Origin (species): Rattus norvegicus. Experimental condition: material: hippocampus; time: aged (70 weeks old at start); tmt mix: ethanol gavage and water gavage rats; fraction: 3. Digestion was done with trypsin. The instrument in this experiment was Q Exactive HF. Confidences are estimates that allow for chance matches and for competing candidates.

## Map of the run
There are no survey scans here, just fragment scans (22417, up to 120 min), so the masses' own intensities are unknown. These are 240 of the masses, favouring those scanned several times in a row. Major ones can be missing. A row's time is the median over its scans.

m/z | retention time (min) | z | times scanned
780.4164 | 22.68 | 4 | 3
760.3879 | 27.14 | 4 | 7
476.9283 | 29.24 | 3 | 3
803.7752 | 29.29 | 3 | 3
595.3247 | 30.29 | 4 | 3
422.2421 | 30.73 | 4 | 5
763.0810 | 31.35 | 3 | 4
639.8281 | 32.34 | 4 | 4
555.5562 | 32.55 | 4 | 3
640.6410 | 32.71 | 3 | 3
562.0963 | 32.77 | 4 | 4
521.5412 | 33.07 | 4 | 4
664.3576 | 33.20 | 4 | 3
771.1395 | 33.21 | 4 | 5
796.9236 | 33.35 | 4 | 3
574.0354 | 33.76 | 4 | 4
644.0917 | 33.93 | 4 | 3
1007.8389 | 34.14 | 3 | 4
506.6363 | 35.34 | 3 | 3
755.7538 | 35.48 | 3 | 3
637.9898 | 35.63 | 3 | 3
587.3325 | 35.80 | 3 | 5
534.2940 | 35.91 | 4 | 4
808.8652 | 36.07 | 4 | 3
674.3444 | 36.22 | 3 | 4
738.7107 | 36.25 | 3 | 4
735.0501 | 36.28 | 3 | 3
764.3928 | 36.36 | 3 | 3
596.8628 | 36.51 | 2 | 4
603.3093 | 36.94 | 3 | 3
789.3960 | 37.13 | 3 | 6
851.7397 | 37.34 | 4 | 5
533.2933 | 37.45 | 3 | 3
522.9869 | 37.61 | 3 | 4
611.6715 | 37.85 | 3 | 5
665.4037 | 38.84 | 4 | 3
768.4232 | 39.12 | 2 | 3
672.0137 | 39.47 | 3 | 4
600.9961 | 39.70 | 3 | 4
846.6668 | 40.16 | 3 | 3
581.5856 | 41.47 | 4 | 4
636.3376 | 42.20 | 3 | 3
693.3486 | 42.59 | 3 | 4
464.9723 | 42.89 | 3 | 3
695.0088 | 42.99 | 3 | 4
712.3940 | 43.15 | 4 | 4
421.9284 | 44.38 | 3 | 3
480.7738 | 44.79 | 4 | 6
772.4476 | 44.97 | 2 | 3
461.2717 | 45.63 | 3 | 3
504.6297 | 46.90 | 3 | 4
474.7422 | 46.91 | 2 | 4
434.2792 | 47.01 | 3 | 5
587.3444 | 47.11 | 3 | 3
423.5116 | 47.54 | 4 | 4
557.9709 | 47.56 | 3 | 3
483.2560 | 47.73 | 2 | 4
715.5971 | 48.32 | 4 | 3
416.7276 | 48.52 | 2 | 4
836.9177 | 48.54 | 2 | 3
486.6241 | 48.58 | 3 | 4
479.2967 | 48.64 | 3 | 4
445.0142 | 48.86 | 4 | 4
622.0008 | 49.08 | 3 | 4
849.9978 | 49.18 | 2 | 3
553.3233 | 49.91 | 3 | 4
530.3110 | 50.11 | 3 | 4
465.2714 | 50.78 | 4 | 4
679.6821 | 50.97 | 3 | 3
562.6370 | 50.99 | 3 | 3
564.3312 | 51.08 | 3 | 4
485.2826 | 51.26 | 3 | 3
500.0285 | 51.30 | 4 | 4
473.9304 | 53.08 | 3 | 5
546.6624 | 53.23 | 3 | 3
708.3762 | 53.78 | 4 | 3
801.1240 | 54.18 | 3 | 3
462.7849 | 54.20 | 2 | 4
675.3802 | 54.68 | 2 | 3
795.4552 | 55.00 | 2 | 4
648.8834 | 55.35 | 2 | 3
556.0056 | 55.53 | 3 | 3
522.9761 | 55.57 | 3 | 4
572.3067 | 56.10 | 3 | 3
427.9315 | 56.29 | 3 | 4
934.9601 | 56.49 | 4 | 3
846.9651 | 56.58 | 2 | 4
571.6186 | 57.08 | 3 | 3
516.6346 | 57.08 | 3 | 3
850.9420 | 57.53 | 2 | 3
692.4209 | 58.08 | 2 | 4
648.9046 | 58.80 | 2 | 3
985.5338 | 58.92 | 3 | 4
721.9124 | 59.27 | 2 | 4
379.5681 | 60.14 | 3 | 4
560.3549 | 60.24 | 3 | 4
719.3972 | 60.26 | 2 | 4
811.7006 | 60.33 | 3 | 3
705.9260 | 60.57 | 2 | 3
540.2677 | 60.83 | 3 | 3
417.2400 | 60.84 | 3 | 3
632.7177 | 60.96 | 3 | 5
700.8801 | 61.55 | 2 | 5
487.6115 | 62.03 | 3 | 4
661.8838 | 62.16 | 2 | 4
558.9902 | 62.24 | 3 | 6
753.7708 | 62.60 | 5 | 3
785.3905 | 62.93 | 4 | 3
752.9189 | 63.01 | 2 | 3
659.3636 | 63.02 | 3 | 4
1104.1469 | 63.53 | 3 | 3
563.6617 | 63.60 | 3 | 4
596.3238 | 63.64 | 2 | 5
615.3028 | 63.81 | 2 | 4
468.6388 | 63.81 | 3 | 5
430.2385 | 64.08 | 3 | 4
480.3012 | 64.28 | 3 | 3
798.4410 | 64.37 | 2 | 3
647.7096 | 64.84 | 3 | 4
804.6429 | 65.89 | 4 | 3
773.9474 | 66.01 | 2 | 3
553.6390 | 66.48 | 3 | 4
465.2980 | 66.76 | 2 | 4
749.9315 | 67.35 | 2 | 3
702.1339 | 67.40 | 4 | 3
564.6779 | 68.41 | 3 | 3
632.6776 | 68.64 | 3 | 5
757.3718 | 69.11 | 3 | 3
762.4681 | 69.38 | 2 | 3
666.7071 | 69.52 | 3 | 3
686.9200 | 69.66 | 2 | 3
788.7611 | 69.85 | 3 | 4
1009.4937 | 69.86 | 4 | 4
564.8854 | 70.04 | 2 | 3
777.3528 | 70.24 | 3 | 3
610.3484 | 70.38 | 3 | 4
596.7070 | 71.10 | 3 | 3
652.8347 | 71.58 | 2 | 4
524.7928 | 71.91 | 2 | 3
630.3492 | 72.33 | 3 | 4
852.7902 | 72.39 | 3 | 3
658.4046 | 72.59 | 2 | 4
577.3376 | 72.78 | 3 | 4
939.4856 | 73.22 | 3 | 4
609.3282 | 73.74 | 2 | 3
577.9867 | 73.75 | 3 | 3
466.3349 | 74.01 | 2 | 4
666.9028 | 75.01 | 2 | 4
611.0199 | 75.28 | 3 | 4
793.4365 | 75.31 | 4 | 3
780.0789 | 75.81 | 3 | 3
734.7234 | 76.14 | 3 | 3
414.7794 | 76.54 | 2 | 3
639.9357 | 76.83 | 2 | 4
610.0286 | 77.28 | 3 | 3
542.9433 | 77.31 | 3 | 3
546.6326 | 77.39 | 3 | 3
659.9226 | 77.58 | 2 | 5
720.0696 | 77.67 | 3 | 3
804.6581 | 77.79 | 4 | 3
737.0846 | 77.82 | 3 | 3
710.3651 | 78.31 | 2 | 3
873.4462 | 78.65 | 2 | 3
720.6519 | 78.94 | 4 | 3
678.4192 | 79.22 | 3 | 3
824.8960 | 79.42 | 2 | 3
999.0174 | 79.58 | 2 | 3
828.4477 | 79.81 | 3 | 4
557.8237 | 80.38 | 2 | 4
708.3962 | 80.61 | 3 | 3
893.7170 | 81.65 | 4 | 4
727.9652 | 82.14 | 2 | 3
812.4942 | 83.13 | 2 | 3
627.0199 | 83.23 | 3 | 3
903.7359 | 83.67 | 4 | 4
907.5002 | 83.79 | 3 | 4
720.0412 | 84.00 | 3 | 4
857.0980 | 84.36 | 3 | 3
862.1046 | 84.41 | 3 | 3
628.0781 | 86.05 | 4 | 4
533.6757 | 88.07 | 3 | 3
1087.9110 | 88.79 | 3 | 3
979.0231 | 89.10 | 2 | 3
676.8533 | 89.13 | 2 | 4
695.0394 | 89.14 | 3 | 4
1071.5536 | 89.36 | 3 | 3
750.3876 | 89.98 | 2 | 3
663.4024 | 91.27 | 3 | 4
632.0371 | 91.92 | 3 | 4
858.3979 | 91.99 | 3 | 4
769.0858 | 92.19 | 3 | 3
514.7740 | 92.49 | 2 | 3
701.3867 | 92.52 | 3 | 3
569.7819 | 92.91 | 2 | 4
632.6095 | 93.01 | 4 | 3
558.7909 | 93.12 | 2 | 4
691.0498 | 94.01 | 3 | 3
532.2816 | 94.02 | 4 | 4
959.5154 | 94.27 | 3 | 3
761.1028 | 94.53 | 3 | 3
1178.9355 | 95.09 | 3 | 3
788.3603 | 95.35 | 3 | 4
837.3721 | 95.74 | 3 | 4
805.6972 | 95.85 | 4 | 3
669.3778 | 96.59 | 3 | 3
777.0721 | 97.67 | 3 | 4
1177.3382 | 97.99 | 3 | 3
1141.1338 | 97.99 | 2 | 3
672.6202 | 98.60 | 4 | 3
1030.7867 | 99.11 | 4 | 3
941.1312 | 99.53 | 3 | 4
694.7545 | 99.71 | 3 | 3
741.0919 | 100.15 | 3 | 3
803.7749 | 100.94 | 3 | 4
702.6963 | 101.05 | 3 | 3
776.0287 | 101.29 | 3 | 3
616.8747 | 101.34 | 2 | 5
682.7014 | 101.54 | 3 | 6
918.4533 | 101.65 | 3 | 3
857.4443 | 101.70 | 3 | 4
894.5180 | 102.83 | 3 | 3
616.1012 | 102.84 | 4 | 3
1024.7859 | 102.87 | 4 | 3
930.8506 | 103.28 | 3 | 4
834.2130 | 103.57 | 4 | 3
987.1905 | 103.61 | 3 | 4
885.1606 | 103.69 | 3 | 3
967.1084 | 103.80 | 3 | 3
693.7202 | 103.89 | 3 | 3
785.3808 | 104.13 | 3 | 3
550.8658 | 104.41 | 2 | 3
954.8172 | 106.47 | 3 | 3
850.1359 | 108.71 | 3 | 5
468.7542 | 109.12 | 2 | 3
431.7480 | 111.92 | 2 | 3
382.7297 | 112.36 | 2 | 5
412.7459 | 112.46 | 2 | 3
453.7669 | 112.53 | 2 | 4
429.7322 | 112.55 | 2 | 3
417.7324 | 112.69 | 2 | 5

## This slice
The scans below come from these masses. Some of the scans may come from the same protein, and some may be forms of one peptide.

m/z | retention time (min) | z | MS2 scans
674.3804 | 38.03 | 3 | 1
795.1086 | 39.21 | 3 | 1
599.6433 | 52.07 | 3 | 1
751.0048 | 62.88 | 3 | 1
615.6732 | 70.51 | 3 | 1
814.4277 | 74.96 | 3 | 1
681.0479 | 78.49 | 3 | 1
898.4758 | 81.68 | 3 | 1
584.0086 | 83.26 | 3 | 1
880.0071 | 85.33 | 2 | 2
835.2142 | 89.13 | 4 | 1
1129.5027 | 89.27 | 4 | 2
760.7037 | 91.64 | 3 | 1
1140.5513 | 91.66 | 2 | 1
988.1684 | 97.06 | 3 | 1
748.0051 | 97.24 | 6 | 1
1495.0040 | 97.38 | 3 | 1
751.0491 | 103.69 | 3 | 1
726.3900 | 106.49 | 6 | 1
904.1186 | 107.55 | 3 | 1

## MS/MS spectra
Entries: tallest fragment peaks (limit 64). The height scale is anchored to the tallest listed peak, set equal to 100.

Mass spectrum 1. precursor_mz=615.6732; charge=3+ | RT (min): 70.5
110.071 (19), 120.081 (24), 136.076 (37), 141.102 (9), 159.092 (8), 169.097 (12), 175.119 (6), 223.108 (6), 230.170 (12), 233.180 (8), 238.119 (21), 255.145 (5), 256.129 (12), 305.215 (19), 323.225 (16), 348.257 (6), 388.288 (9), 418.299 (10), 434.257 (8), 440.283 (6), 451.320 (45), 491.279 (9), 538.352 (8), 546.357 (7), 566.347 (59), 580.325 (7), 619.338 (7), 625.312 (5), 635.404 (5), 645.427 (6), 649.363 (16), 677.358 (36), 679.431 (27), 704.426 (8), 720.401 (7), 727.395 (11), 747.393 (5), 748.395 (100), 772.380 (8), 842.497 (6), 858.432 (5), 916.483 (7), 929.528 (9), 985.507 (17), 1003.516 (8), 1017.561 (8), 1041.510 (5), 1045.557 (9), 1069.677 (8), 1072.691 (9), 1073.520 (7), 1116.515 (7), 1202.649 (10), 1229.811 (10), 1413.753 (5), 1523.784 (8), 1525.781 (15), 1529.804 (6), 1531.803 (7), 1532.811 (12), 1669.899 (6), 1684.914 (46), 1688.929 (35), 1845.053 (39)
Proposed peptide: [TMTpro]-EGWAPASYIDK[TMTpro]
Probability correct: 99%
From: SH3 and PX domains 2A (Sh3pxd2a, A0ABK0LP68)
Fragment matches: 451.320 [y1]; 566.347 [y2]; 679.431 [y3]; 842.497 [y4]; 929.528 [y5]; 434.257 [b1]; 491.279 [b2]; 677.358 [b3]; 748.395 [b4]; 916.483 [b6]; 1003.516 [b7]; 985.507 [b7-H2O]; 649.363 [a3]; 720.401 [a4]; 141.102 [int(AP-CO)]; 169.097 [int(AP)]; 238.119 [int(PAS-H2O)]; 256.129 [int(PAS)]; 136.076 [imm. Y]; 159.092 [imm. W]; 305.215 [whole tag]

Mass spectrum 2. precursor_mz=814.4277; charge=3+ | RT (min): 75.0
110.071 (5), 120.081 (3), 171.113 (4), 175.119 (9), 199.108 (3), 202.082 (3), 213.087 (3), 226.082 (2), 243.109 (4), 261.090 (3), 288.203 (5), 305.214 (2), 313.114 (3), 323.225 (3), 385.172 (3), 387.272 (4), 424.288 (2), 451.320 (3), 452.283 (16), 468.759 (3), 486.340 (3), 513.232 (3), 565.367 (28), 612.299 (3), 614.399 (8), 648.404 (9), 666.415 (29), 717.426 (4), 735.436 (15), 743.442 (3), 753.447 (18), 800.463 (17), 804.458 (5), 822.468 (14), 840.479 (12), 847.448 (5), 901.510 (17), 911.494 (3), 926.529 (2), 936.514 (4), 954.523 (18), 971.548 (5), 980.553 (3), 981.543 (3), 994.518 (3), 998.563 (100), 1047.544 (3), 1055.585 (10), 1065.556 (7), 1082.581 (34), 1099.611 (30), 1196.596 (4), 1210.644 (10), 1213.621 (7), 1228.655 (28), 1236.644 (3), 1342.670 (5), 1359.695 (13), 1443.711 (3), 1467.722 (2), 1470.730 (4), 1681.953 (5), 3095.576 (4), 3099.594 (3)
Proposed peptide: [TMTpro]-FITSSNQMETPTGEQVVLR
Probability correct: 99%
From: FAD-dependent oxidoreductase domain-containing protein 1 (Foxred1, A6JYJ8)
Fragment matches: 175.119 [y1]; 288.203 [y2]; 387.272 [y3]; 486.340 [y4]; 614.399 [y5]; 743.442 [y6]; 800.463 [y7]; 901.510 [y8]; 998.563 [y9]; 1099.611 [y10]; 1228.655 [y11]; 1359.695 [y12]; 452.283 [b1]; 565.367 [b2]; 666.415 [b3]; 753.447 [b4]; 840.479 [b5]; 954.523 [b6]; 1082.581 [b7]; 1213.621 [b8]; 1342.670 [b9]; 1443.711 [b10]; 980.553 [y9-H2O]; 981.543 [y9-NH3]; 1210.644 [y11-H2O]; 1470.730 [y13-NH3]; 648.404 [b3-H2O]; 735.436 [b4-H2O]; 822.468 [b5-H2O]; 936.514 [b6-H2O]; 1065.556 [b7-NH3]; 1196.596 [b8-NH3]; 424.288 [a1]; 926.529 [a6]; 171.113 [int(TP-CO)]; 199.108 [int(TP)]; 202.082 [int(SN)]; 243.109 [int(NQ)]; 261.090 [int(ME)]; 385.172 [int(PTGE)]; 513.232 [int(PTGEQ)]; 612.299 [int(PTGEQV)]; 120.081 [imm. F]; 305.214 [whole tag]

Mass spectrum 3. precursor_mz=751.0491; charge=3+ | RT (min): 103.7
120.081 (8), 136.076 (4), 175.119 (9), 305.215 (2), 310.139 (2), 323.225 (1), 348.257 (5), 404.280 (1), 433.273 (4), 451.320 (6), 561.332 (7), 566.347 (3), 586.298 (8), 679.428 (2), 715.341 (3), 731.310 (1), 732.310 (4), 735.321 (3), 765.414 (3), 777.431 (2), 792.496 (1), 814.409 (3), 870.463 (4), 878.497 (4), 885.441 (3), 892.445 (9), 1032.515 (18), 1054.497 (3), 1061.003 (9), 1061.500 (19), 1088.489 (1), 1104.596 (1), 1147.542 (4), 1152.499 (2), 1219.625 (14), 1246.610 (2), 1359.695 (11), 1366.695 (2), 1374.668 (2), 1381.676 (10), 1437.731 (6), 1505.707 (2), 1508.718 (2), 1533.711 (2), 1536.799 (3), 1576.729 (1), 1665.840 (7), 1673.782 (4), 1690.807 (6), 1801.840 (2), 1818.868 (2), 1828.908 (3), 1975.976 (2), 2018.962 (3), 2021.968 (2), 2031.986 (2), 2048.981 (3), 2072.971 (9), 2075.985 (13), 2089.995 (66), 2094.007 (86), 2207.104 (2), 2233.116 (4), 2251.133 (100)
Proposed peptide: [TMTpro]-QQPPDLVDFAVEYFTR + a sodium ion in place of a proton (+21.982 Da) (site open)
Probability correct: 90%
From: cAMP-dependent protein kinase type II-alpha regulatory subunit (Prkar2a, P12368)
Fragment matches: 175.119 [y1]; 586.298 [y4]; 715.341 [y5]; 814.409 [y6]; 885.441 [y7]; 1032.515 [y8]; 1147.542 [y9]; 1246.610 [y10]; 1359.695 [y11]; 1690.807 [y14]; 1818.868 [y15]; 433.273 [b1]; 561.332 [b2]; 892.445 [b5]; 1104.596 [b7]; 1219.625 [b8]; 1366.695 [b9]; 1437.731 [b10]; 1536.799 [b11]; 1665.840 [b12]; 1828.908 [b13]; 1975.976 [b14]; 1576.729 [y13-NH3]; 1673.782 [y14-NH3]; 1801.840 [y15-NH3]; 2251.133 [precursor]; 120.081 [imm. F]; 136.076 [imm. Y]; 305.215 [whole tag]

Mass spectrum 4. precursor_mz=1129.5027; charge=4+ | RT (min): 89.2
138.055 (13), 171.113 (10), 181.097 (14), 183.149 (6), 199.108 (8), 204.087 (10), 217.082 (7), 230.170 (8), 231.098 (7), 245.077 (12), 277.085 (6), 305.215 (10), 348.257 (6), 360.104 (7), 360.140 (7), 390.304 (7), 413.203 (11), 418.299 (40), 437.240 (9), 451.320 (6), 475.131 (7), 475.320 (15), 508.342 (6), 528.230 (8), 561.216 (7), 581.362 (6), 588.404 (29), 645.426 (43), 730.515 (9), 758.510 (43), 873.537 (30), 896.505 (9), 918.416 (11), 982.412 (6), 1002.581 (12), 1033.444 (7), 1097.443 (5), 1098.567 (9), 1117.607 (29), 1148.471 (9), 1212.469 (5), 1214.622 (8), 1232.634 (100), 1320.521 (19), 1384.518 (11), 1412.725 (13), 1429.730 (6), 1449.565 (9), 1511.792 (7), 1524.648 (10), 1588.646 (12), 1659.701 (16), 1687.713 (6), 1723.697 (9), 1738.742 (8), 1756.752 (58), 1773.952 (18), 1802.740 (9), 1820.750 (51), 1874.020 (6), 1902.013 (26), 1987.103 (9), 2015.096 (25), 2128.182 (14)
Proposed peptide: [TMTpro]-LGLGIDEDDPTVDDTSAAVTEEM[Oxidation]PPLEGDDDTSRM[Oxidation]EEVD
Probability correct: 90%
From: Heat shock protein HSP 90-alpha (Hsp90aa1, P82995)
Fragment matches: 982.412 [y8]; 1097.443 [y9]; 1212.469 [y10]; 1384.518 [y12]; 1723.697 [y15]; 1820.750 [y16]; 418.299 [b1]; 475.320 [b2]; 588.404 [b3]; 645.426 [b4]; 758.510 [b5]; 873.537 [b6]; 1002.581 [b7]; 1117.607 [b8]; 1232.634 [b9]; 918.416 [y8-CH4SO]; 1033.444 [y9-CH4SO]; 1148.471 [y10-CH4SO]; 1320.521 [y12-CH4SO]; 1449.565 [y13-CH4SO]; 1659.701 [y15-CH4SO]; 1756.752 [y16-CH4SO]; 1802.740 [y16-H2O]; 1214.622 [b9-H2O]; 1412.725 [b11-H2O]; 1511.792 [b12-H2O]; 390.304 [a1]; 730.515 [a5]; 171.113 [int(GL)]; 181.097 [int(PT-H2O)]; 199.108 [int(PT)]; 217.082 [int(DT)]; 231.098 [int(TE)]; 245.077 [int(DE)]; 277.085 [int(EM[Oxidation])]; 360.104 [int(DED)]; 360.140 [int(TEE)]; 413.203 [int(DPTV)]; 437.240 [int(PPLE)]; 475.131 [int(DEDD)]; 528.230 [int(PTVDD)]; 305.215 [whole tag]

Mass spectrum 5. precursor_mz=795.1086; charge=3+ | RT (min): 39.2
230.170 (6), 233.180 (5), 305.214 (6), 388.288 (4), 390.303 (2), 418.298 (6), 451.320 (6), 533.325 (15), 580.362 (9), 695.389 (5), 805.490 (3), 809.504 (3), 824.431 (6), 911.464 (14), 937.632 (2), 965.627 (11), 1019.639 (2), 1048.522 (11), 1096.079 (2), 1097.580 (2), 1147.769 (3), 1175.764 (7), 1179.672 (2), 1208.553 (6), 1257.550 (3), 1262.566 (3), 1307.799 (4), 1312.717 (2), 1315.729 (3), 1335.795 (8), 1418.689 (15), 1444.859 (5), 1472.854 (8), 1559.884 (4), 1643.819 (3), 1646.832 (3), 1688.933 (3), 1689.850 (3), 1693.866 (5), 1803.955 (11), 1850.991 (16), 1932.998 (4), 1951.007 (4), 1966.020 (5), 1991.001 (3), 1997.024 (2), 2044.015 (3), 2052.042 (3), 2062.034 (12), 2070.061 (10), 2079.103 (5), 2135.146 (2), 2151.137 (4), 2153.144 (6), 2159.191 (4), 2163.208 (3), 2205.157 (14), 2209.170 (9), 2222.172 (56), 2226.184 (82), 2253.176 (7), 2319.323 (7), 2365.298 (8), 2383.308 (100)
Proposed peptide: [TMTpro]-IDK[TMTpro]PLC[Carbamidomethyl]HSEDEK[TMTpro]
Probability correct: 99%
From: Stromal interaction molecule 1 (Stim1, P84903)
Fragment matches: 451.320 [y1]; 580.362 [y2]; 695.389 [y3]; 824.431 [y4]; 911.464 [y5]; 1048.522 [y6]; 1208.553 [y7]; 1418.689 [y9]; 1850.991 [y10]; 1966.020 [y11]; 418.298 [b1]; 533.325 [b2]; 965.627 [b3]; 1175.764 [b5]; 1335.795 [b6]; 1472.854 [b7]; 1559.884 [b8]; 1688.933 [b9]; 1803.955 [b10]; 1932.998 [b11]; 390.303 [a1]; 937.632 [a3]; 1147.769 [a5]; 1307.799 [a6]; 1444.859 [a7]; 2383.308 [precursor]; 305.214 [whole tag]

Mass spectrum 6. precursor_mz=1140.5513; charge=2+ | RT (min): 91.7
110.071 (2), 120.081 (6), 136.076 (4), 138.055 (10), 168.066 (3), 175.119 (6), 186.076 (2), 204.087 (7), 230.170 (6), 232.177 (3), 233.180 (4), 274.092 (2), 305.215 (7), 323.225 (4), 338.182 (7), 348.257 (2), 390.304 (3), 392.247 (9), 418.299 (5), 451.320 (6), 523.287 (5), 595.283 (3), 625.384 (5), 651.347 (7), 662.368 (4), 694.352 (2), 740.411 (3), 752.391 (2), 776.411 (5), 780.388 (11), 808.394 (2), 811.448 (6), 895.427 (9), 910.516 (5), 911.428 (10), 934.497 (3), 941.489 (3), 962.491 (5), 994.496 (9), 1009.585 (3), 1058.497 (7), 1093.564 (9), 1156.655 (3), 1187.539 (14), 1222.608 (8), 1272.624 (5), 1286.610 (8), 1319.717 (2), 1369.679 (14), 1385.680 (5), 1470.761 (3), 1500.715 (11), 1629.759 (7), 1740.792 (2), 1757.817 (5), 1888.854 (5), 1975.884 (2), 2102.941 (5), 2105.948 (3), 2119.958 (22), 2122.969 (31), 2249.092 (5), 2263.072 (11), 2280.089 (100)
Proposed peptide: [TMTpro]-SMQEMFEVVSNVQEYR
Probability correct: 99%
From: Coenzyme Q-binding protein COQ10 homolog B, mitochondrial (Coq10a, A0A0G2JYY6)
Fragment matches: 175.119 [y1]; 338.182 [y2]; 595.283 [y4]; 694.352 [y5]; 808.394 [y6]; 895.427 [y7]; 994.496 [y8]; 1093.564 [y9]; 1222.608 [y10]; 1369.679 [y11]; 1500.715 [y12]; 1629.759 [y13]; 1757.817 [y14]; 1888.854 [y15]; 392.247 [b1]; 523.287 [b2]; 651.347 [b3]; 780.388 [b4]; 911.428 [b5]; 1058.497 [b6]; 1187.539 [b7]; 1286.610 [b8]; 1385.680 [b9]; 1740.792 [y14-NH3]; 752.391 [a4]; 2280.089 [precursor]; 120.081 [imm. F]; 136.076 [imm. Y]; 305.215 [whole tag]

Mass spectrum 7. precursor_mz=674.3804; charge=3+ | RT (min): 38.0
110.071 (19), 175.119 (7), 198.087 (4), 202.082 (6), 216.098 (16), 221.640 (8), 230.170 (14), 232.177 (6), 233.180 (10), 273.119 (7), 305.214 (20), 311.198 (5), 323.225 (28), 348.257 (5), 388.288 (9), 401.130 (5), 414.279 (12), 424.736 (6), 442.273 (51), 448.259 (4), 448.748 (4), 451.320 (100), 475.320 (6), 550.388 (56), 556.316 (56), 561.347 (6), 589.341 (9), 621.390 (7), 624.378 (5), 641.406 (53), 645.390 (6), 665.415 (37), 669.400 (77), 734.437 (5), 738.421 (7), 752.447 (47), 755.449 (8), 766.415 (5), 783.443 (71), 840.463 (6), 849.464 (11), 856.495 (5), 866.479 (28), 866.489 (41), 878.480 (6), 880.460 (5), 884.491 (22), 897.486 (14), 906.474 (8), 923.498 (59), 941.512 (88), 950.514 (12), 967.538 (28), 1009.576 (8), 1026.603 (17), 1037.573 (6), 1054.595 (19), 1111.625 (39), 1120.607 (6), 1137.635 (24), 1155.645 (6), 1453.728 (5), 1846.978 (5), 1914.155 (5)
Proposed peptide: [TMTpro]-HNINTGLTNSDVK[TMTpro]
Probability correct: 99%
From: Choline/ethanolamine transporter FLVCR1 (Flvcr1, M0RB11)
Fragment matches: 451.320 [y1]; 550.388 [y2]; 665.415 [y3]; 752.447 [y4]; 866.489 [y5]; 967.538 [y6]; 1137.635 [y8]; 442.273 [b1]; 221.640 [b1²⁺]; 556.316 [b2]; 669.400 [b3]; 783.443 [b4]; 884.491 [b5]; 941.512 [b6]; 1054.595 [b7]; 1155.645 [b8]; 734.437 [y4-H2O]; 849.464 [y5-NH3]; 950.514 [y6-NH3]; 1120.607 [y8-NH3]; 766.415 [b4-NH3]; 866.479 [b5-H2O]; 923.498 [b6-H2O]; 1037.573 [b7-NH3]; 1453.728 [b11-H2O]; 414.279 [a1]; 641.406 [a3]; 755.449 [a4]; 856.495 [a5]; 1026.603 [a7]; 198.087 [int(NT-H2O)]; 202.082 [int(NS)]; 216.098 [int(NT)]; 273.119 [int(NTG)]; 110.071 [imm. H]; 305.214 [whole tag]

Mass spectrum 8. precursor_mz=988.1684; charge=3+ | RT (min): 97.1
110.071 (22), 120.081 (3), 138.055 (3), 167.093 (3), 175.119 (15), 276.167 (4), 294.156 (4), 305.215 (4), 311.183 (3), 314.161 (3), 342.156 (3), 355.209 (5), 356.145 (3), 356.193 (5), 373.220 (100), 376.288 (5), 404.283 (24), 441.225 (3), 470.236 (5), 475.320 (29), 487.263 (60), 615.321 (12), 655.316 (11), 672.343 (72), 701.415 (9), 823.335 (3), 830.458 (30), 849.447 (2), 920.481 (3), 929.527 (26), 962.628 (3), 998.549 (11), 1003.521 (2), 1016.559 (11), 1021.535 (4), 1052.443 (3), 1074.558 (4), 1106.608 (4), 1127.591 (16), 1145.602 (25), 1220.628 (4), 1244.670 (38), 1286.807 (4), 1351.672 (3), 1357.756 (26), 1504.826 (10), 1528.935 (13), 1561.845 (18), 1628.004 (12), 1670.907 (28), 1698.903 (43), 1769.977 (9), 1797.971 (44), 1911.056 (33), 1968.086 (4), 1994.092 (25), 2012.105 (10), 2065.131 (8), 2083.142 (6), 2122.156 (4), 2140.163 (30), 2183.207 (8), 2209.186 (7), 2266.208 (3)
Proposed peptide: [TMTpro]-VAPEEVSEVIFGHVLTAGC[Trioxidation]GQNPTR
Probability correct: 90%
From: Acetyl-CoA acetyltransferase, cytosolic (Acat2, Q5XI22)
Fragment matches: 175.119 [y1]; 276.167 [y2]; 373.220 [y3]; 487.263 [y4]; 615.321 [y5]; 672.343 [y6]; 823.335 [y7]; 1052.443 [y10]; 404.283 [b1]; 475.320 [b2]; 701.415 [b4]; 830.458 [b5]; 929.527 [b6]; 1016.559 [b7]; 1145.602 [b8]; 1244.670 [b9]; 1357.756 [b10]; 1504.826 [b11]; 1561.845 [b12]; 1698.903 [b13]; 1797.971 [b14]; 1911.056 [b15]; 2012.105 [b16]; 2083.142 [b17]; 2140.163 [b18]; 355.209 [y3-H2O]; 356.193 [y3-NH3]; 470.236 [y4-NH3]; 655.316 [y6-NH3]; 998.549 [b7-H2O]; 1127.591 [b8-H2O]; 1994.092 [b16-H2O]; 2065.131 [b17-H2O]; 2122.156 [b18-H2O]; 376.288 [a1]; 1670.907 [a13]; 1769.977 [a14]; 294.156 [int(GHV)]; 342.156 [int(FGH)]; 356.145 [int(PEE)]; 441.225 [int(FGHV)]; 110.071 [imm. H]; 120.081 [imm. F]; 305.215 [whole tag]

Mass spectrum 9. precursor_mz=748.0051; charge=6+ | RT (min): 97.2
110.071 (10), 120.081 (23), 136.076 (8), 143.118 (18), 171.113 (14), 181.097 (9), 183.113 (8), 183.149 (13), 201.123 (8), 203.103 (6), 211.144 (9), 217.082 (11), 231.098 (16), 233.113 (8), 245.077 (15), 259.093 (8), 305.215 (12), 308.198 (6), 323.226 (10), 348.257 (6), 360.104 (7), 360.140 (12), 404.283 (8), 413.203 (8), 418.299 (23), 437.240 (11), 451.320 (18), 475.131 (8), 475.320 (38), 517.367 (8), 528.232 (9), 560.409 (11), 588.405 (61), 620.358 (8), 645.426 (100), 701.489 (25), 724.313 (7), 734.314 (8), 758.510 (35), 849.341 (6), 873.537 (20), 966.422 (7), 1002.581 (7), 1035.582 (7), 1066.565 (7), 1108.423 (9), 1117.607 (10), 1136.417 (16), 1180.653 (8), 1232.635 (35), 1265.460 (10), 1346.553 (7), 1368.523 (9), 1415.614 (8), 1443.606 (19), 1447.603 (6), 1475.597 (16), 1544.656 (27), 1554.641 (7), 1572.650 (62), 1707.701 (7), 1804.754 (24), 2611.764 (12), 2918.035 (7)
Against scan 4, this peptide measures about 31.99 Da lighter. The peaks in common include that scan's b2, b3, b4, b5, b6, b7, b8 and b9.
Proposed peptide: [TMTpro]-LGLGIDEDDPTVDDTSAAVTEEMPPLEGDDDTSRMEEVD
Probability correct: 90%
From: Heat shock protein HSP 90-alpha (Hsp90aa1, P82995)
Fragment matches: 233.113 [y2]; 966.422 [y8]; 1368.523 [y12]; 1707.701 [y15]; 1804.754 [y16]; 418.299 [b1]; 475.320 [b2]; 588.405 [b3]; 645.426 [b4]; 758.510 [b5]; 873.537 [b6]; 1002.581 [b7]; 1117.607 [b8]; 1232.635 [b9]; 560.409 [a3]; 143.118 [int(GL-CO)]; 171.113 [int(GL)]; 183.113 [int(TV-H2O)]; 183.149 [int(PL-CO)]; 201.123 [int(TV)]; 203.103 [int(TE-CO)]; 211.144 [int(PL)]; 217.082 [int(DT)]; 231.098 [int(TE)]; 245.077 [int(DE)]; 259.093 [int(EE)]; 308.198 [int(PPL)]; 360.104 [int(DED)]; 360.140 [int(TEE)]; 413.203 [int(DPTV)]; 437.240 [int(PPLE)]; 475.131 [int(DEDD)]; 528.232 [int(PTVDD)]; 305.215 [whole tag]

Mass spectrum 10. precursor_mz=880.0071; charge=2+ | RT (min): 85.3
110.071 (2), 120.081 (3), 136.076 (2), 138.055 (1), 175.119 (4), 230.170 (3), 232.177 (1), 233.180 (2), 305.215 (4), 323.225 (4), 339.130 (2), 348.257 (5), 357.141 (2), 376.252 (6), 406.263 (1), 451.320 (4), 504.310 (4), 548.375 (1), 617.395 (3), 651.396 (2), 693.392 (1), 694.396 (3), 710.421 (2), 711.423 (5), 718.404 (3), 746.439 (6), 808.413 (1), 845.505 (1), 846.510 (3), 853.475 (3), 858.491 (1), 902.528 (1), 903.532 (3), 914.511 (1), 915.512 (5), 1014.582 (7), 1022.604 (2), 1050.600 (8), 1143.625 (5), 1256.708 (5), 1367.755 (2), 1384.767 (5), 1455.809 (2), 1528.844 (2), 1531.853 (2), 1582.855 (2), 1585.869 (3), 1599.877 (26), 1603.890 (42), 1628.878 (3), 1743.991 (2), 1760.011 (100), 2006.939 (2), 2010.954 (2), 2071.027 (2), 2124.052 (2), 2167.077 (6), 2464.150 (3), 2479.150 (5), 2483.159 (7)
Proposed peptide: [TMTpro]-AQLEVGFPPVLER
Probability correct: 90%
From: Coenzyme Q-binding protein COQ10 homolog B, mitochondrial (Coq10a, A0A0G2JYY6)
Fragment matches: 175.119 [y1]; 710.421 [y6]; 914.511 [y8]; 376.252 [b1]; 504.310 [b2]; 617.395 [b3]; 746.439 [b4]; 845.505 [b5]; 902.528 [b6]; 693.392 [y6-NH3]; 348.257 [a1]; 120.081 [imm. F]; 305.215 [whole tag]

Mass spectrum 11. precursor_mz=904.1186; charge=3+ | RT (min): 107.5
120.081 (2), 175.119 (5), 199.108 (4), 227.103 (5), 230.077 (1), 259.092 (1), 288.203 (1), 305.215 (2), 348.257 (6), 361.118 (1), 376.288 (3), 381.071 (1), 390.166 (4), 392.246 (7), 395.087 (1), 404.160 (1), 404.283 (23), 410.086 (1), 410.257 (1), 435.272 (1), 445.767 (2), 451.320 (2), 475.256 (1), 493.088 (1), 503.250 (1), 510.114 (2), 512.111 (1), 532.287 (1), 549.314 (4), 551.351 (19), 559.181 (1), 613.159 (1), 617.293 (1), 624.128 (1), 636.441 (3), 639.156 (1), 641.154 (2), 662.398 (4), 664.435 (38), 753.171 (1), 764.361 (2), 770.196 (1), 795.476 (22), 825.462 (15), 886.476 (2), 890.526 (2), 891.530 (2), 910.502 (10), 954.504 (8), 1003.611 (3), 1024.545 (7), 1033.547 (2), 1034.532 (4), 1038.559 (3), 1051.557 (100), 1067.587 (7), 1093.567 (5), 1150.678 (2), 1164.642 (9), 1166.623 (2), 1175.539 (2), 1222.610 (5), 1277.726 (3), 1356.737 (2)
Proposed peptide: [TMTpro]-VFIMDNC[Trioxidation]EELIPEYLNFIR
Probability correct: 90%
From: Heat shock protein HSP 90-alpha (Hsp90aa1, P82995)
Fragment matches: 175.119 [y1]; 288.203 [y2]; 435.272 [y3]; 549.314 [y4]; 662.398 [y5]; 825.462 [y6]; 954.504 [y7]; 1051.557 [y8]; 1164.642 [y9]; 1277.726 [y10]; 404.283 [b1]; 551.351 [b2]; 664.435 [b3]; 795.476 [b4]; 910.502 [b5]; 1024.545 [b6]; 1175.539 [b7]; 532.287 [y4-NH3]; 1033.547 [y8-H2O]; 1034.532 [y8-NH3]; 376.288 [a1]; 636.441 [a3]; 199.108 [int(PE-CO)]; 227.103 [int(PE)]; 230.077 [int(DN)]; 259.092 [int(EE)]; 361.118 [int(MDN)]; 381.071 [int(DNC[Trioxidation])]; 390.166 [int(PEY)]; 395.087 [int(NC[Trioxidation]E)]; 410.086 [int(C[Trioxidation]EE)]; 503.250 [int(IPEY)]; 510.114 [int(DNC[Trioxidation]E)]; 512.111 [int(MDNC[Trioxidation])]; 617.293 [int(PEYLN)]; 764.361 [int(PEYLNF)]; 120.081 [imm. F]; 305.215 [whole tag]

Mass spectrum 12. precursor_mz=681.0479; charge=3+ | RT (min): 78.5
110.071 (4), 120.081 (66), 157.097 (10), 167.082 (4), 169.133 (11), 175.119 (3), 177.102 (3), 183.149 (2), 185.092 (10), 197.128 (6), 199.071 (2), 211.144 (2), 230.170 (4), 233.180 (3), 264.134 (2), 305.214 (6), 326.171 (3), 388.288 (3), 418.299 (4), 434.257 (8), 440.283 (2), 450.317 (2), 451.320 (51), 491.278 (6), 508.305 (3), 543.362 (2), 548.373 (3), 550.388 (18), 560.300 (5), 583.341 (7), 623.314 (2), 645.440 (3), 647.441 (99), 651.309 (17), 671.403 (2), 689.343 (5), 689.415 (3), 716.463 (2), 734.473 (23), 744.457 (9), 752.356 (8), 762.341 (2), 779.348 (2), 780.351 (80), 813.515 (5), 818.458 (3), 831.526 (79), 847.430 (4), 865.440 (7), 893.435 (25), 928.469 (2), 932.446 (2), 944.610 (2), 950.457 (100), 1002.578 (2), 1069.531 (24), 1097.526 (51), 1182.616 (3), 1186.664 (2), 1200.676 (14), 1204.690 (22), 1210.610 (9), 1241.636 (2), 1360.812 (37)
Proposed peptide: [TMTpro]-EGC[Carbamidomethyl]EIGFIPSPVK[TMTpro]
Probability correct: 99%
From: Voltage-dependent L-type calcium channel subunit beta-2 (Cacnb2, Q8VGC3)
Fragment matches: 451.320 [y1]; 550.388 [y2]; 647.441 [y3]; 734.473 [y4]; 831.526 [y5]; 944.610 [y6]; 434.257 [b1]; 491.278 [b2]; 651.309 [b3]; 780.351 [b4]; 893.435 [b5]; 950.457 [b6]; 1097.526 [b7]; 1210.610 [b8]; 716.463 [y4-H2O]; 813.515 [y5-H2O]; 762.341 [b4-H2O]; 932.446 [b6-H2O]; 623.314 [a3]; 752.356 [a4]; 865.440 [a5]; 1069.531 [a7]; 1182.616 [a8]; 157.097 [int(PS-CO)]; 167.082 [int(PS-H2O)]; 169.133 [int(PV-CO)]; 183.149 [int(IP-CO)]; 185.092 [int(PS)]; 197.128 [int(PV)]; 211.144 [int(IP)]; 120.081 [imm. F]; 305.214 [whole tag]

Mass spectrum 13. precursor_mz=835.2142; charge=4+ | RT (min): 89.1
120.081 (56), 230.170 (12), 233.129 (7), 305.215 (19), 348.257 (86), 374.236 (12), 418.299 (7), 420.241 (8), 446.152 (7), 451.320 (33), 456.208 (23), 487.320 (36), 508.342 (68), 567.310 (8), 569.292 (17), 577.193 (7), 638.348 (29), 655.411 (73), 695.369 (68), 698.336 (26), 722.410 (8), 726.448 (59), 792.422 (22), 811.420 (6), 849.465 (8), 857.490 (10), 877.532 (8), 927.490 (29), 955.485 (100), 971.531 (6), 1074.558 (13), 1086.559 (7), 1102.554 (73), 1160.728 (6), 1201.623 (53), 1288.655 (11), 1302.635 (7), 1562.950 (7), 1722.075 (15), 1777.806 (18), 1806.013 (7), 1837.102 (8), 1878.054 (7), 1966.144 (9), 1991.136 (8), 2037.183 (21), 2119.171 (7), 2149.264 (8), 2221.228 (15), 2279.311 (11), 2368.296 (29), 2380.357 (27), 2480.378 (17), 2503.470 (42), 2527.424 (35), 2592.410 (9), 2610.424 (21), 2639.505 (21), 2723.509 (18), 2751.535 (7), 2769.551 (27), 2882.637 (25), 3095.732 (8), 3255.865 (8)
Proposed peptide: [TMTpro]-C[Trioxidation]LELFTELAEDK[TMTpro]ENYK[TMTpro]K[TMTpro]
Probability correct: 90%
From: Heat shock protein HSP 90-alpha (Hsp90aa1, P82995)
Fragment matches: 451.320 [y1]; 1160.728 [y4]; 1722.075 [y6]; 1837.102 [y7]; 1966.144 [y8]; 2037.183 [y9]; 2279.311 [y11]; 2380.357 [y12]; 2527.424 [y13]; 2769.551 [y15]; 2882.637 [y16]; 456.208 [b1]; 569.292 [b2]; 698.336 [b3]; 811.420 [b4]; 2751.535 [y15-H2O]; 120.081 [imm. F]; 305.215 [whole tag]

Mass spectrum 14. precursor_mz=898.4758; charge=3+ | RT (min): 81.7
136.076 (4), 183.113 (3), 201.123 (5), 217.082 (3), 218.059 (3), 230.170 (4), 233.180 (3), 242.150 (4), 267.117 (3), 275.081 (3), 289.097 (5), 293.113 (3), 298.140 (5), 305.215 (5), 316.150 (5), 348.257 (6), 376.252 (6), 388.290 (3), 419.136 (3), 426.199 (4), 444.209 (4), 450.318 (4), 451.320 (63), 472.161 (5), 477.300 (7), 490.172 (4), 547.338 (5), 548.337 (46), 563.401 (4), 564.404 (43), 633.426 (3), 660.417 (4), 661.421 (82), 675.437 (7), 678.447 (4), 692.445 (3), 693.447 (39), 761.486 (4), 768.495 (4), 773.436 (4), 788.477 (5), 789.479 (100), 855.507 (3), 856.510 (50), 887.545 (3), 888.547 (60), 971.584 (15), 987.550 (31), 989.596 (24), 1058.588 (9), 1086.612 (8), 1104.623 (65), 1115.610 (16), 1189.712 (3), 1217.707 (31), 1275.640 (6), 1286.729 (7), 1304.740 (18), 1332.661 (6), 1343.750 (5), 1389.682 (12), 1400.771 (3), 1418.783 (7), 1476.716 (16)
Proposed peptide: [TMTpro]-ATAIQVTDISGGC[Carbamidomethyl]GAMYEIK[TMTpro]
Probability correct: 99%
From: BolA family member 3 (Bola3, A0ABK0LLV6)
Fragment matches: 451.320 [y1]; 564.404 [y2]; 693.447 [y3]; 856.510 [y4]; 987.550 [y5]; 1058.588 [y6]; 1115.610 [y7]; 1275.640 [y8]; 1332.661 [y9]; 1389.682 [y10]; 1476.716 [y11]; 376.252 [b1]; 477.300 [b2]; 548.337 [b3]; 661.421 [b4]; 789.479 [b5]; 888.547 [b6]; 989.596 [b7]; 1104.623 [b8]; 1217.707 [b9]; 1304.740 [b10]; 1418.783 [b12]; 675.437 [y3-H2O]; 971.584 [b7-H2O]; 1086.612 [b8-H2O]; 1286.729 [b10-H2O]; 1343.750 [b11-H2O]; 1400.771 [b12-H2O]; 348.257 [a1]; 633.426 [a4]; 761.486 [a5]; 1189.712 [a9]; 183.113 [int(VT-H2O)]; 201.123 [int(VT)]; 217.082 [int(TD)]; 218.059 [int(GC[Carbamidomethyl])]; 242.150 [int(IQ)]; 275.081 [int(GGC[Carbamidomethyl])]; 289.097 [int(C[Carbamidomethyl]GA)]; 293.113 [int(YE)]; 298.140 [int(VTD-H2O)]; 316.150 [int(VTD)]; 444.209 [int(QVTD)]; 136.076 [imm. Y]; 305.215 [whole tag]

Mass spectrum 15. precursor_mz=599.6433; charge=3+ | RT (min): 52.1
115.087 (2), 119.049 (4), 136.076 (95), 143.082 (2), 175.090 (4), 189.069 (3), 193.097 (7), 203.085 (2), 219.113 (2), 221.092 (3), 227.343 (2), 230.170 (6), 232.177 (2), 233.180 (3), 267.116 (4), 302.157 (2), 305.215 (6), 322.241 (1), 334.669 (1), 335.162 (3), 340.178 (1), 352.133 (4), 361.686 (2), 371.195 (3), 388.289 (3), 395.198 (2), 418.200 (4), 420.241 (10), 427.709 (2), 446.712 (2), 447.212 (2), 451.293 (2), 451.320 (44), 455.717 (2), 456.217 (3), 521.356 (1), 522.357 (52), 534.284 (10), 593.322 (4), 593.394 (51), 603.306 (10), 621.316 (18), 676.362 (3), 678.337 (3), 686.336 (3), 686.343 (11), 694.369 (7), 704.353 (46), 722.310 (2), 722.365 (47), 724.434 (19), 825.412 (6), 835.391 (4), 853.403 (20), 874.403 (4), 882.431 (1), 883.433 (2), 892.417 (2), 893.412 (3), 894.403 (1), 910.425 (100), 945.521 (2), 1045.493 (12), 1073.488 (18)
Proposed peptide: [TMTpro]-DNSTMGYMAAK[TMTpro]
Probability correct: 99%
From: Heat shock protein HSP 90-alpha (Hsp90aa1, P82995)
Fragment matches: 451.320 [y1]; 522.357 [y2]; 593.394 [y3]; 724.434 [y4]; 420.241 [b1]; 534.284 [b2]; 621.316 [b3]; 722.365 [b4]; 853.403 [b5]; 910.425 [b6]; 1073.488 [b7]; 603.306 [b3-H2O]; 704.353 [b4-H2O]; 835.391 [b5-H2O]; 892.417 [b6-H2O]; 593.322 [a3]; 694.369 [a4]; 825.412 [a5]; 882.431 [a6]; 1045.493 [a7]; 115.087 [int(AA-CO)]; 143.082 [int(AA)]; 175.090 [int(MA-CO)]; 189.069 [int(MG)]; 193.097 [int(GY-CO)]; 203.085 [int(MA)]; 221.092 [int(GY)]; 352.133 [int(MGY)]; 136.076 [imm. Y]; 305.215 [whole tag]; 883.433 [a6+i]

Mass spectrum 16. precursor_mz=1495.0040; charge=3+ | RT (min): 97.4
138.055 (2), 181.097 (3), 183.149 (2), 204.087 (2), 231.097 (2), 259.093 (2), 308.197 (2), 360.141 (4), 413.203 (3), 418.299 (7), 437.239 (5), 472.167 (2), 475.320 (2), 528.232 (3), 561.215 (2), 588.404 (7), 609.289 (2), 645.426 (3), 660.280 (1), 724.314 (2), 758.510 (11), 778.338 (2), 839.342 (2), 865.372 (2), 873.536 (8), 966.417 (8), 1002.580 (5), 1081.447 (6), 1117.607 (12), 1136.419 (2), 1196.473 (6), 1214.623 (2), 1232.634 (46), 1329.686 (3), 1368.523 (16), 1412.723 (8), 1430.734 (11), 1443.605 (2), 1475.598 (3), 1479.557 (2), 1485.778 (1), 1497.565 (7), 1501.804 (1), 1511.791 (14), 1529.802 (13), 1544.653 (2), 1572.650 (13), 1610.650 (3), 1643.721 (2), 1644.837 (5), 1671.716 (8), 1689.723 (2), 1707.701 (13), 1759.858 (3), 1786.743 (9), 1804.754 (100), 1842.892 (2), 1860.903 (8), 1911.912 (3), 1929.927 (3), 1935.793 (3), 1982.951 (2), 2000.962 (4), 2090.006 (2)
The same neutral mass as scan 9, in a different charge state and at about the same time. Shared peaks include scan 9's b6, b7, b8, b9, y8, y12, y15 and y16.
Proposed peptide: [TMTpro]-LGLGIDEDDPTVDDTSAAVTEEMPPLEGDDDTSRMEEVD
Probability correct: 99%
From: Heat shock protein HSP 90-alpha (Hsp90aa1, P82995)
Fragment matches: 778.338 [y6]; 865.372 [y7]; 966.417 [y8]; 1081.447 [y9]; 1196.473 [y10]; 1368.523 [y12]; 1497.565 [y13]; 1610.650 [y14]; 1707.701 [y15]; 1804.754 [y16]; 1935.793 [y17]; 418.299 [b1]; 475.320 [b2]; 588.404 [b3]; 645.426 [b4]; 758.510 [b5]; 873.536 [b6]; 1002.580 [b7]; 1117.607 [b8]; 1232.634 [b9]; 1329.686 [b10]; 1430.734 [b11]; 1529.802 [b12]; 1644.837 [b13]; 1759.858 [b14]; 1860.903 [b15]; 2090.006 [b18]; 1479.557 [y13-H2O]; 1786.743 [y16-H2O]; 1214.623 [b9-H2O]; 1412.723 [b11-H2O]; 1511.791 [b12-H2O]; 1842.892 [b15-H2O]; 1929.927 [b16-H2O]; 2000.962 [b17-H2O]; 1501.804 [a12]; 231.097 [int(TE)]; 259.093 [int(EE)]; 308.197 [int(PPL)]; 360.141 [int(TEE)]; 413.203 [int(DPTV)]; 437.239 [int(PPLE)]; 528.232 [int(PTVDD)]; 609.289 [int(PPLEGD)]

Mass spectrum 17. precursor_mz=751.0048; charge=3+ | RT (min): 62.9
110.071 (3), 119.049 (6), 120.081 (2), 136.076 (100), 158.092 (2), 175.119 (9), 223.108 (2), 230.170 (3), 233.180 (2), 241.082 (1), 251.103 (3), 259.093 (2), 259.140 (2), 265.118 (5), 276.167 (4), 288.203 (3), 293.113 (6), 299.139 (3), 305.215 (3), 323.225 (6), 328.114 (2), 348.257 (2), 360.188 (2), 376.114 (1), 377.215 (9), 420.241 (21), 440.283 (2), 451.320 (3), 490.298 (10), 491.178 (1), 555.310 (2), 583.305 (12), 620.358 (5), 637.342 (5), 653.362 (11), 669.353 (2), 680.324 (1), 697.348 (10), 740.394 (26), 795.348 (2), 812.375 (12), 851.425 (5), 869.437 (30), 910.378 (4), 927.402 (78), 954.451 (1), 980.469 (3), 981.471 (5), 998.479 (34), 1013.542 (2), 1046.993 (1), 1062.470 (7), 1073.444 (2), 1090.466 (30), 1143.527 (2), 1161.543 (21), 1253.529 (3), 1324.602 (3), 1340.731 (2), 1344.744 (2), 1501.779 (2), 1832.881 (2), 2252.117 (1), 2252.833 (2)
Proposed peptide: [TMTpro]-DYNDDYYEESYLTTR
Probability correct: 99%
From: Emerin (Emd, Q63190)
Fragment matches: 175.119 [y1]; 276.167 [y2]; 377.215 [y3]; 490.298 [y4]; 653.362 [y5]; 740.394 [y6]; 869.437 [y7]; 998.479 [y8]; 1161.543 [y9]; 1324.602 [y10]; 420.241 [b1]; 583.305 [b2]; 697.348 [b3]; 812.375 [b4]; 927.402 [b5]; 1090.466 [b6]; 1253.529 [b7]; 158.092 [y1-NH3]; 259.140 [y2-NH3]; 360.188 [y3-NH3]; 851.425 [y7-H2O]; 980.469 [y8-H2O]; 1143.527 [y9-H2O]; 680.324 [b3-NH3]; 795.348 [b4-NH3]; 910.378 [b5-NH3]; 1073.444 [b6-NH3]; 555.310 [a2]; 669.353 [a3]; 1062.470 [a6]; 223.108 [int(SY-CO)]; 241.082 [int(EE-H2O)]; 251.103 [int(SY)]; 259.093 [int(EE)]; 265.118 [int(YE-CO)]; 293.113 [int(YE)]; 136.076 [imm. Y]; 305.215 [whole tag]

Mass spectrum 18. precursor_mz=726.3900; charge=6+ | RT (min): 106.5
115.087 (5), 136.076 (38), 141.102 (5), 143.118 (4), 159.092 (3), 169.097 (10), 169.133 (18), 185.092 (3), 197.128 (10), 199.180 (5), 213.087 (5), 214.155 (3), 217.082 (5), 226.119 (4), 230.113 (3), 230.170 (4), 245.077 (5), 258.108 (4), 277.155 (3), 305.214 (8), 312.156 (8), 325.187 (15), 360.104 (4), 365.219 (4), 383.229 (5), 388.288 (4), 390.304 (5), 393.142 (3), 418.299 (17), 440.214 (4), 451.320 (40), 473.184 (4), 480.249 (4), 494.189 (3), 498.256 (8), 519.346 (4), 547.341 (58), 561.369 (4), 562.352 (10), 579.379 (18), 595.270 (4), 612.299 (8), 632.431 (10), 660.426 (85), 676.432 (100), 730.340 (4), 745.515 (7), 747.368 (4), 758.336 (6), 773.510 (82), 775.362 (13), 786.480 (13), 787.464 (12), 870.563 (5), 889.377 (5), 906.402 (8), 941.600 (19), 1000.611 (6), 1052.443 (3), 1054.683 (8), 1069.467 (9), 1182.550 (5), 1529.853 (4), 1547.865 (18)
Proposed peptide: [TMTpro]-IELLPALTDNYMYLIIDEDTQEAAVVDPVQPQK[TMTpro]
Probability correct: 90%
From: Hydroxyacylglutathione hydrolase, mitochondrial (Hagh, O35952)
Fragment matches: 451.320 [y1]; 579.379 [y2]; 676.432 [y3]; 1000.611 [y6]; 418.299 [b1]; 547.341 [b2]; 660.426 [b3]; 773.510 [b4]; 870.563 [b5]; 941.600 [b6]; 1054.683 [b7]; 1547.865 [b11]; 561.369 [y2-H2O]; 562.352 [y2-NH3]; 786.480 [y4-H2O]; 787.464 [y4-NH3]; 1529.853 [b11-H2O]; 390.304 [a1]; 519.346 [a2]; 632.431 [a3]; 745.515 [a4]; 141.102 [int(PA-CO)]; 169.097 [int(PA)]; 169.133 [int(PV-CO)]; 185.092 [int(DP-CO)]; 197.128 [int(PV)]; 213.087 [int(DP)]; 217.082 [int(TD)]; 226.119 [int(QP)]; 230.113 [int(TQ)]; 245.077 [int(DE)]; 258.108 [int(QE)]; 277.155 [int(YL)]; 312.156 [int(VDP)]; 325.187 [int(PVQ)]; 360.104 [int(DED)]; 383.229 [int(PALT)]; 393.142 [int(DNY)]; 440.214 [int(DPVQ)]; 473.184 [int(IDED)]; 494.189 [int(TDNY)]; 498.256 [int(PALTD)]; 612.299 [int(PALTDN)]; 136.076 [imm. Y]; 305.214 [whole tag]

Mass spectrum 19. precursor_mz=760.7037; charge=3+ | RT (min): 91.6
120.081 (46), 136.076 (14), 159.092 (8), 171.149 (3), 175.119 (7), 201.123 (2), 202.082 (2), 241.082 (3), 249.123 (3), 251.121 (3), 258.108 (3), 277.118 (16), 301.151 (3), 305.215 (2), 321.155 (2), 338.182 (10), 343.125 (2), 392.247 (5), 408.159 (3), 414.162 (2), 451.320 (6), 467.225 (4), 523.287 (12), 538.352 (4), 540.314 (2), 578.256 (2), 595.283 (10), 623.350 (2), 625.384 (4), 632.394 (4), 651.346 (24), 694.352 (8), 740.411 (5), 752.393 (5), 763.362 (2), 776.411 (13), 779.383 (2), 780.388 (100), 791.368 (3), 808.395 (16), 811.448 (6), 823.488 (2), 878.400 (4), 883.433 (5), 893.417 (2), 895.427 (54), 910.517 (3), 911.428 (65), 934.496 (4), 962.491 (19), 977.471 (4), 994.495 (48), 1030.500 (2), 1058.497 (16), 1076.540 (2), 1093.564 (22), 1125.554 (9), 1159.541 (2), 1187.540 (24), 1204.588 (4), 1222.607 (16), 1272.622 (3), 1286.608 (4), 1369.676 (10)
Same neutral mass as scan 6, at another charge and at about the same time. The peaks in common include that scan's y4, y5, y6, y7, y8, y9, y10 and y11.
Proposed peptide: [TMTpro]-SMQEMFEVVSNVQEYR
Probability correct: 99%
From: Coenzyme Q-binding protein COQ10 homolog B, mitochondrial (Coq10a, A0A0G2JYY6)
Fragment matches: 175.119 [y1]; 338.182 [y2]; 467.225 [y3]; 595.283 [y4]; 694.352 [y5]; 808.395 [y6]; 895.427 [y7]; 994.495 [y8]; 1093.564 [y9]; 1222.607 [y10]; 1369.676 [y11]; 392.247 [b1]; 523.287 [b2]; 651.346 [b3]; 780.388 [b4]; 911.428 [b5]; 1058.497 [b6]; 1187.540 [b7]; 1286.608 [b8]; 321.155 [y2-NH3]; 578.256 [y4-NH3]; 791.368 [y6-NH3]; 878.400 [y7-NH3]; 977.471 [y8-NH3]; 1076.540 [y9-NH3]; 1204.588 [y10-H2O]; 763.362 [b4-NH3]; 893.417 [b5-H2O]; 623.350 [a3]; 752.393 [a4]; 883.433 [a5]; 1030.500 [a6]; 1159.541 [a7]; 202.082 [int(SN)]; 249.123 [int(FE-CO)]; 258.108 [int(QE)]; 277.118 [int(FE)]; 301.151 [int(VSN)]; 408.159 [int(EMF)]; 120.081 [imm. F]; 136.076 [imm. Y]; 305.215 [whole tag]

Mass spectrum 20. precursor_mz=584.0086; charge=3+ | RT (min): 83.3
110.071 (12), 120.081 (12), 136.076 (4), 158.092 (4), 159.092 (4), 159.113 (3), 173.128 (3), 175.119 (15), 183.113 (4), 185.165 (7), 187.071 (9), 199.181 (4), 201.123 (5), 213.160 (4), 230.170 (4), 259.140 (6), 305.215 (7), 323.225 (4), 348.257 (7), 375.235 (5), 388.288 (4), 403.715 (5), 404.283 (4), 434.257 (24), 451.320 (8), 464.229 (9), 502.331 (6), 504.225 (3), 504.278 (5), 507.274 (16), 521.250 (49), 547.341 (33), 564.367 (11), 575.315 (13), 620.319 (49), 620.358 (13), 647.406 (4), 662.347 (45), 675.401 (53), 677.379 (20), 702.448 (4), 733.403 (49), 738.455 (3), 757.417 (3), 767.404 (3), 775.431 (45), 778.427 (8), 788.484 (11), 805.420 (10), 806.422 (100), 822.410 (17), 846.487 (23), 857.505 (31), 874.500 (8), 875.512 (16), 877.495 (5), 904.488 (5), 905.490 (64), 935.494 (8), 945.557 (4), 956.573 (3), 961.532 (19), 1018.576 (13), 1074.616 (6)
Proposed peptide: [TMTpro]-ELQLSVLSAESLR at M+1
Probability correct: 90%
Fragment matches: 175.119 [y1]; 375.235 [y3]; 504.278 [y4]; 575.315 [y5]; 662.347 [y6]; 775.431 [y7]; 874.500 [y8]; 961.532 [y9]; 1074.616 [y10]; 434.257 [b1]; 547.341 [b2]; 675.401 [b3]; 788.484 [b4]; 875.512 [b5]; 158.092 [y1-NH3]; 757.417 [y7-H2O]; 857.505 [b5-H2O]; 956.573 [b6-H2O]; 647.406 [a3]; 305.215 [whole tag]

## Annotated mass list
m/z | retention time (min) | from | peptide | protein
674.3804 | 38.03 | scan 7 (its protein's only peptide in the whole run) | [TMTpro]-HNINTGLTNSDVK[TMTpro] | Flvcr1 (rests on one peptide)
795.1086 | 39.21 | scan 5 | [TMTpro]-IDK[TMTpro]PLC[Carbamidomethyl]HSEDEK[TMTpro] | Stim1
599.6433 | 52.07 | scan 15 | [TMTpro]-DNSTMGYMAAK[TMTpro] | Hsp90aa1
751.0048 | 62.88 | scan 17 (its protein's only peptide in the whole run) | [TMTpro]-DYNDDYYEESYLTTR | Emd (rests on one peptide)
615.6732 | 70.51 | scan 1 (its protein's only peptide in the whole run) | [TMTpro]-EGWAPASYIDK[TMTpro] | Sh3pxd2a (rests on one peptide)
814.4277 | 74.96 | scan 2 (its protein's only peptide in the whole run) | [TMTpro]-FITSSNQMETPTGEQVVLR | Foxred1 (rests on one peptide)
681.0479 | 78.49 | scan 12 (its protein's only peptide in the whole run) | [TMTpro]-EGC[Carbamidomethyl]EIGFIPSPVK[TMTpro] | Cacnb2 (rests on one peptide)
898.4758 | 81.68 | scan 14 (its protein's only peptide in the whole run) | [TMTpro]-ATAIQVTDISGGC[Carbamidomethyl]GAMYEIK[TMTpro] | Bola3 (rests on one peptide)
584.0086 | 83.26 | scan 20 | [TMTpro]-ELQLSVLSAESLR at M+1 | -
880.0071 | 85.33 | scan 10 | [TMTpro]-AQLEVGFPPVLER | Coq10a
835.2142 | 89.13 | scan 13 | [TMTpro]-C[Trioxidation]LELFTELAEDK[TMTpro]ENYK[TMTpro]K[TMTpro] | Hsp90aa1
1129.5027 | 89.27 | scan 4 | [TMTpro]-LGLGIDEDDPTVDDTSAAVTEEM[Oxidation]PPLEGDDDTSRM[Oxidation]EEVD | Hsp90aa1
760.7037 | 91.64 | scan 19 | [TMTpro]-SMQEMFEVVSNVQEYR | Coq10a
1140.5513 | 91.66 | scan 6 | [TMTpro]-SMQEMFEVVSNVQEYR | Coq10a
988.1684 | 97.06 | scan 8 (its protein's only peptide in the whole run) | [TMTpro]-VAPEEVSEVIFGHVLTAGC[Trioxidation]GQNPTR | Acat2 (rests on one peptide)
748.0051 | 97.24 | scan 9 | [TMTpro]-LGLGIDEDDPTVDDTSAAVTEEMPPLEGDDDTSRMEEVD | Hsp90aa1
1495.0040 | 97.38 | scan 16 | [TMTpro]-LGLGIDEDDPTVDDTSAAVTEEMPPLEGDDDTSRMEEVD | Hsp90aa1
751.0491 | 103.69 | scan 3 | [TMTpro]-QQPPDLVDFAVEYFTR plus a sodium ion in place of a proton (+21.982 Da), site not determined | Prkar2a
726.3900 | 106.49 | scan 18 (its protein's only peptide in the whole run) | [TMTpro]-IELLPALTDNYMYLIIDEDTQEAAVVDPVQPQK[TMTpro] | Hagh (rests on one peptide)
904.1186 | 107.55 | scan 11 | [TMTpro]-VFIMDNC[Trioxidation]EELIPEYLNFIR | Hsp90aa1

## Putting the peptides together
- Scans 4, 9, 11, 13, 15 and 16: 4 peptides of Heat shock protein HSP 90-alpha (Hsp90aa1, P82995). These scans cover residues 369-387, 421-437, 622-632 and 695-733 of its 733 residues.
- Scans 6, 10 and 19: 2 peptides of Coenzyme Q-binding protein COQ10 homolog B, mitochondrial (Coq10a, A0A0G2JYY6). These scans cover residues 108-123 and 144-156 of its 259 residues.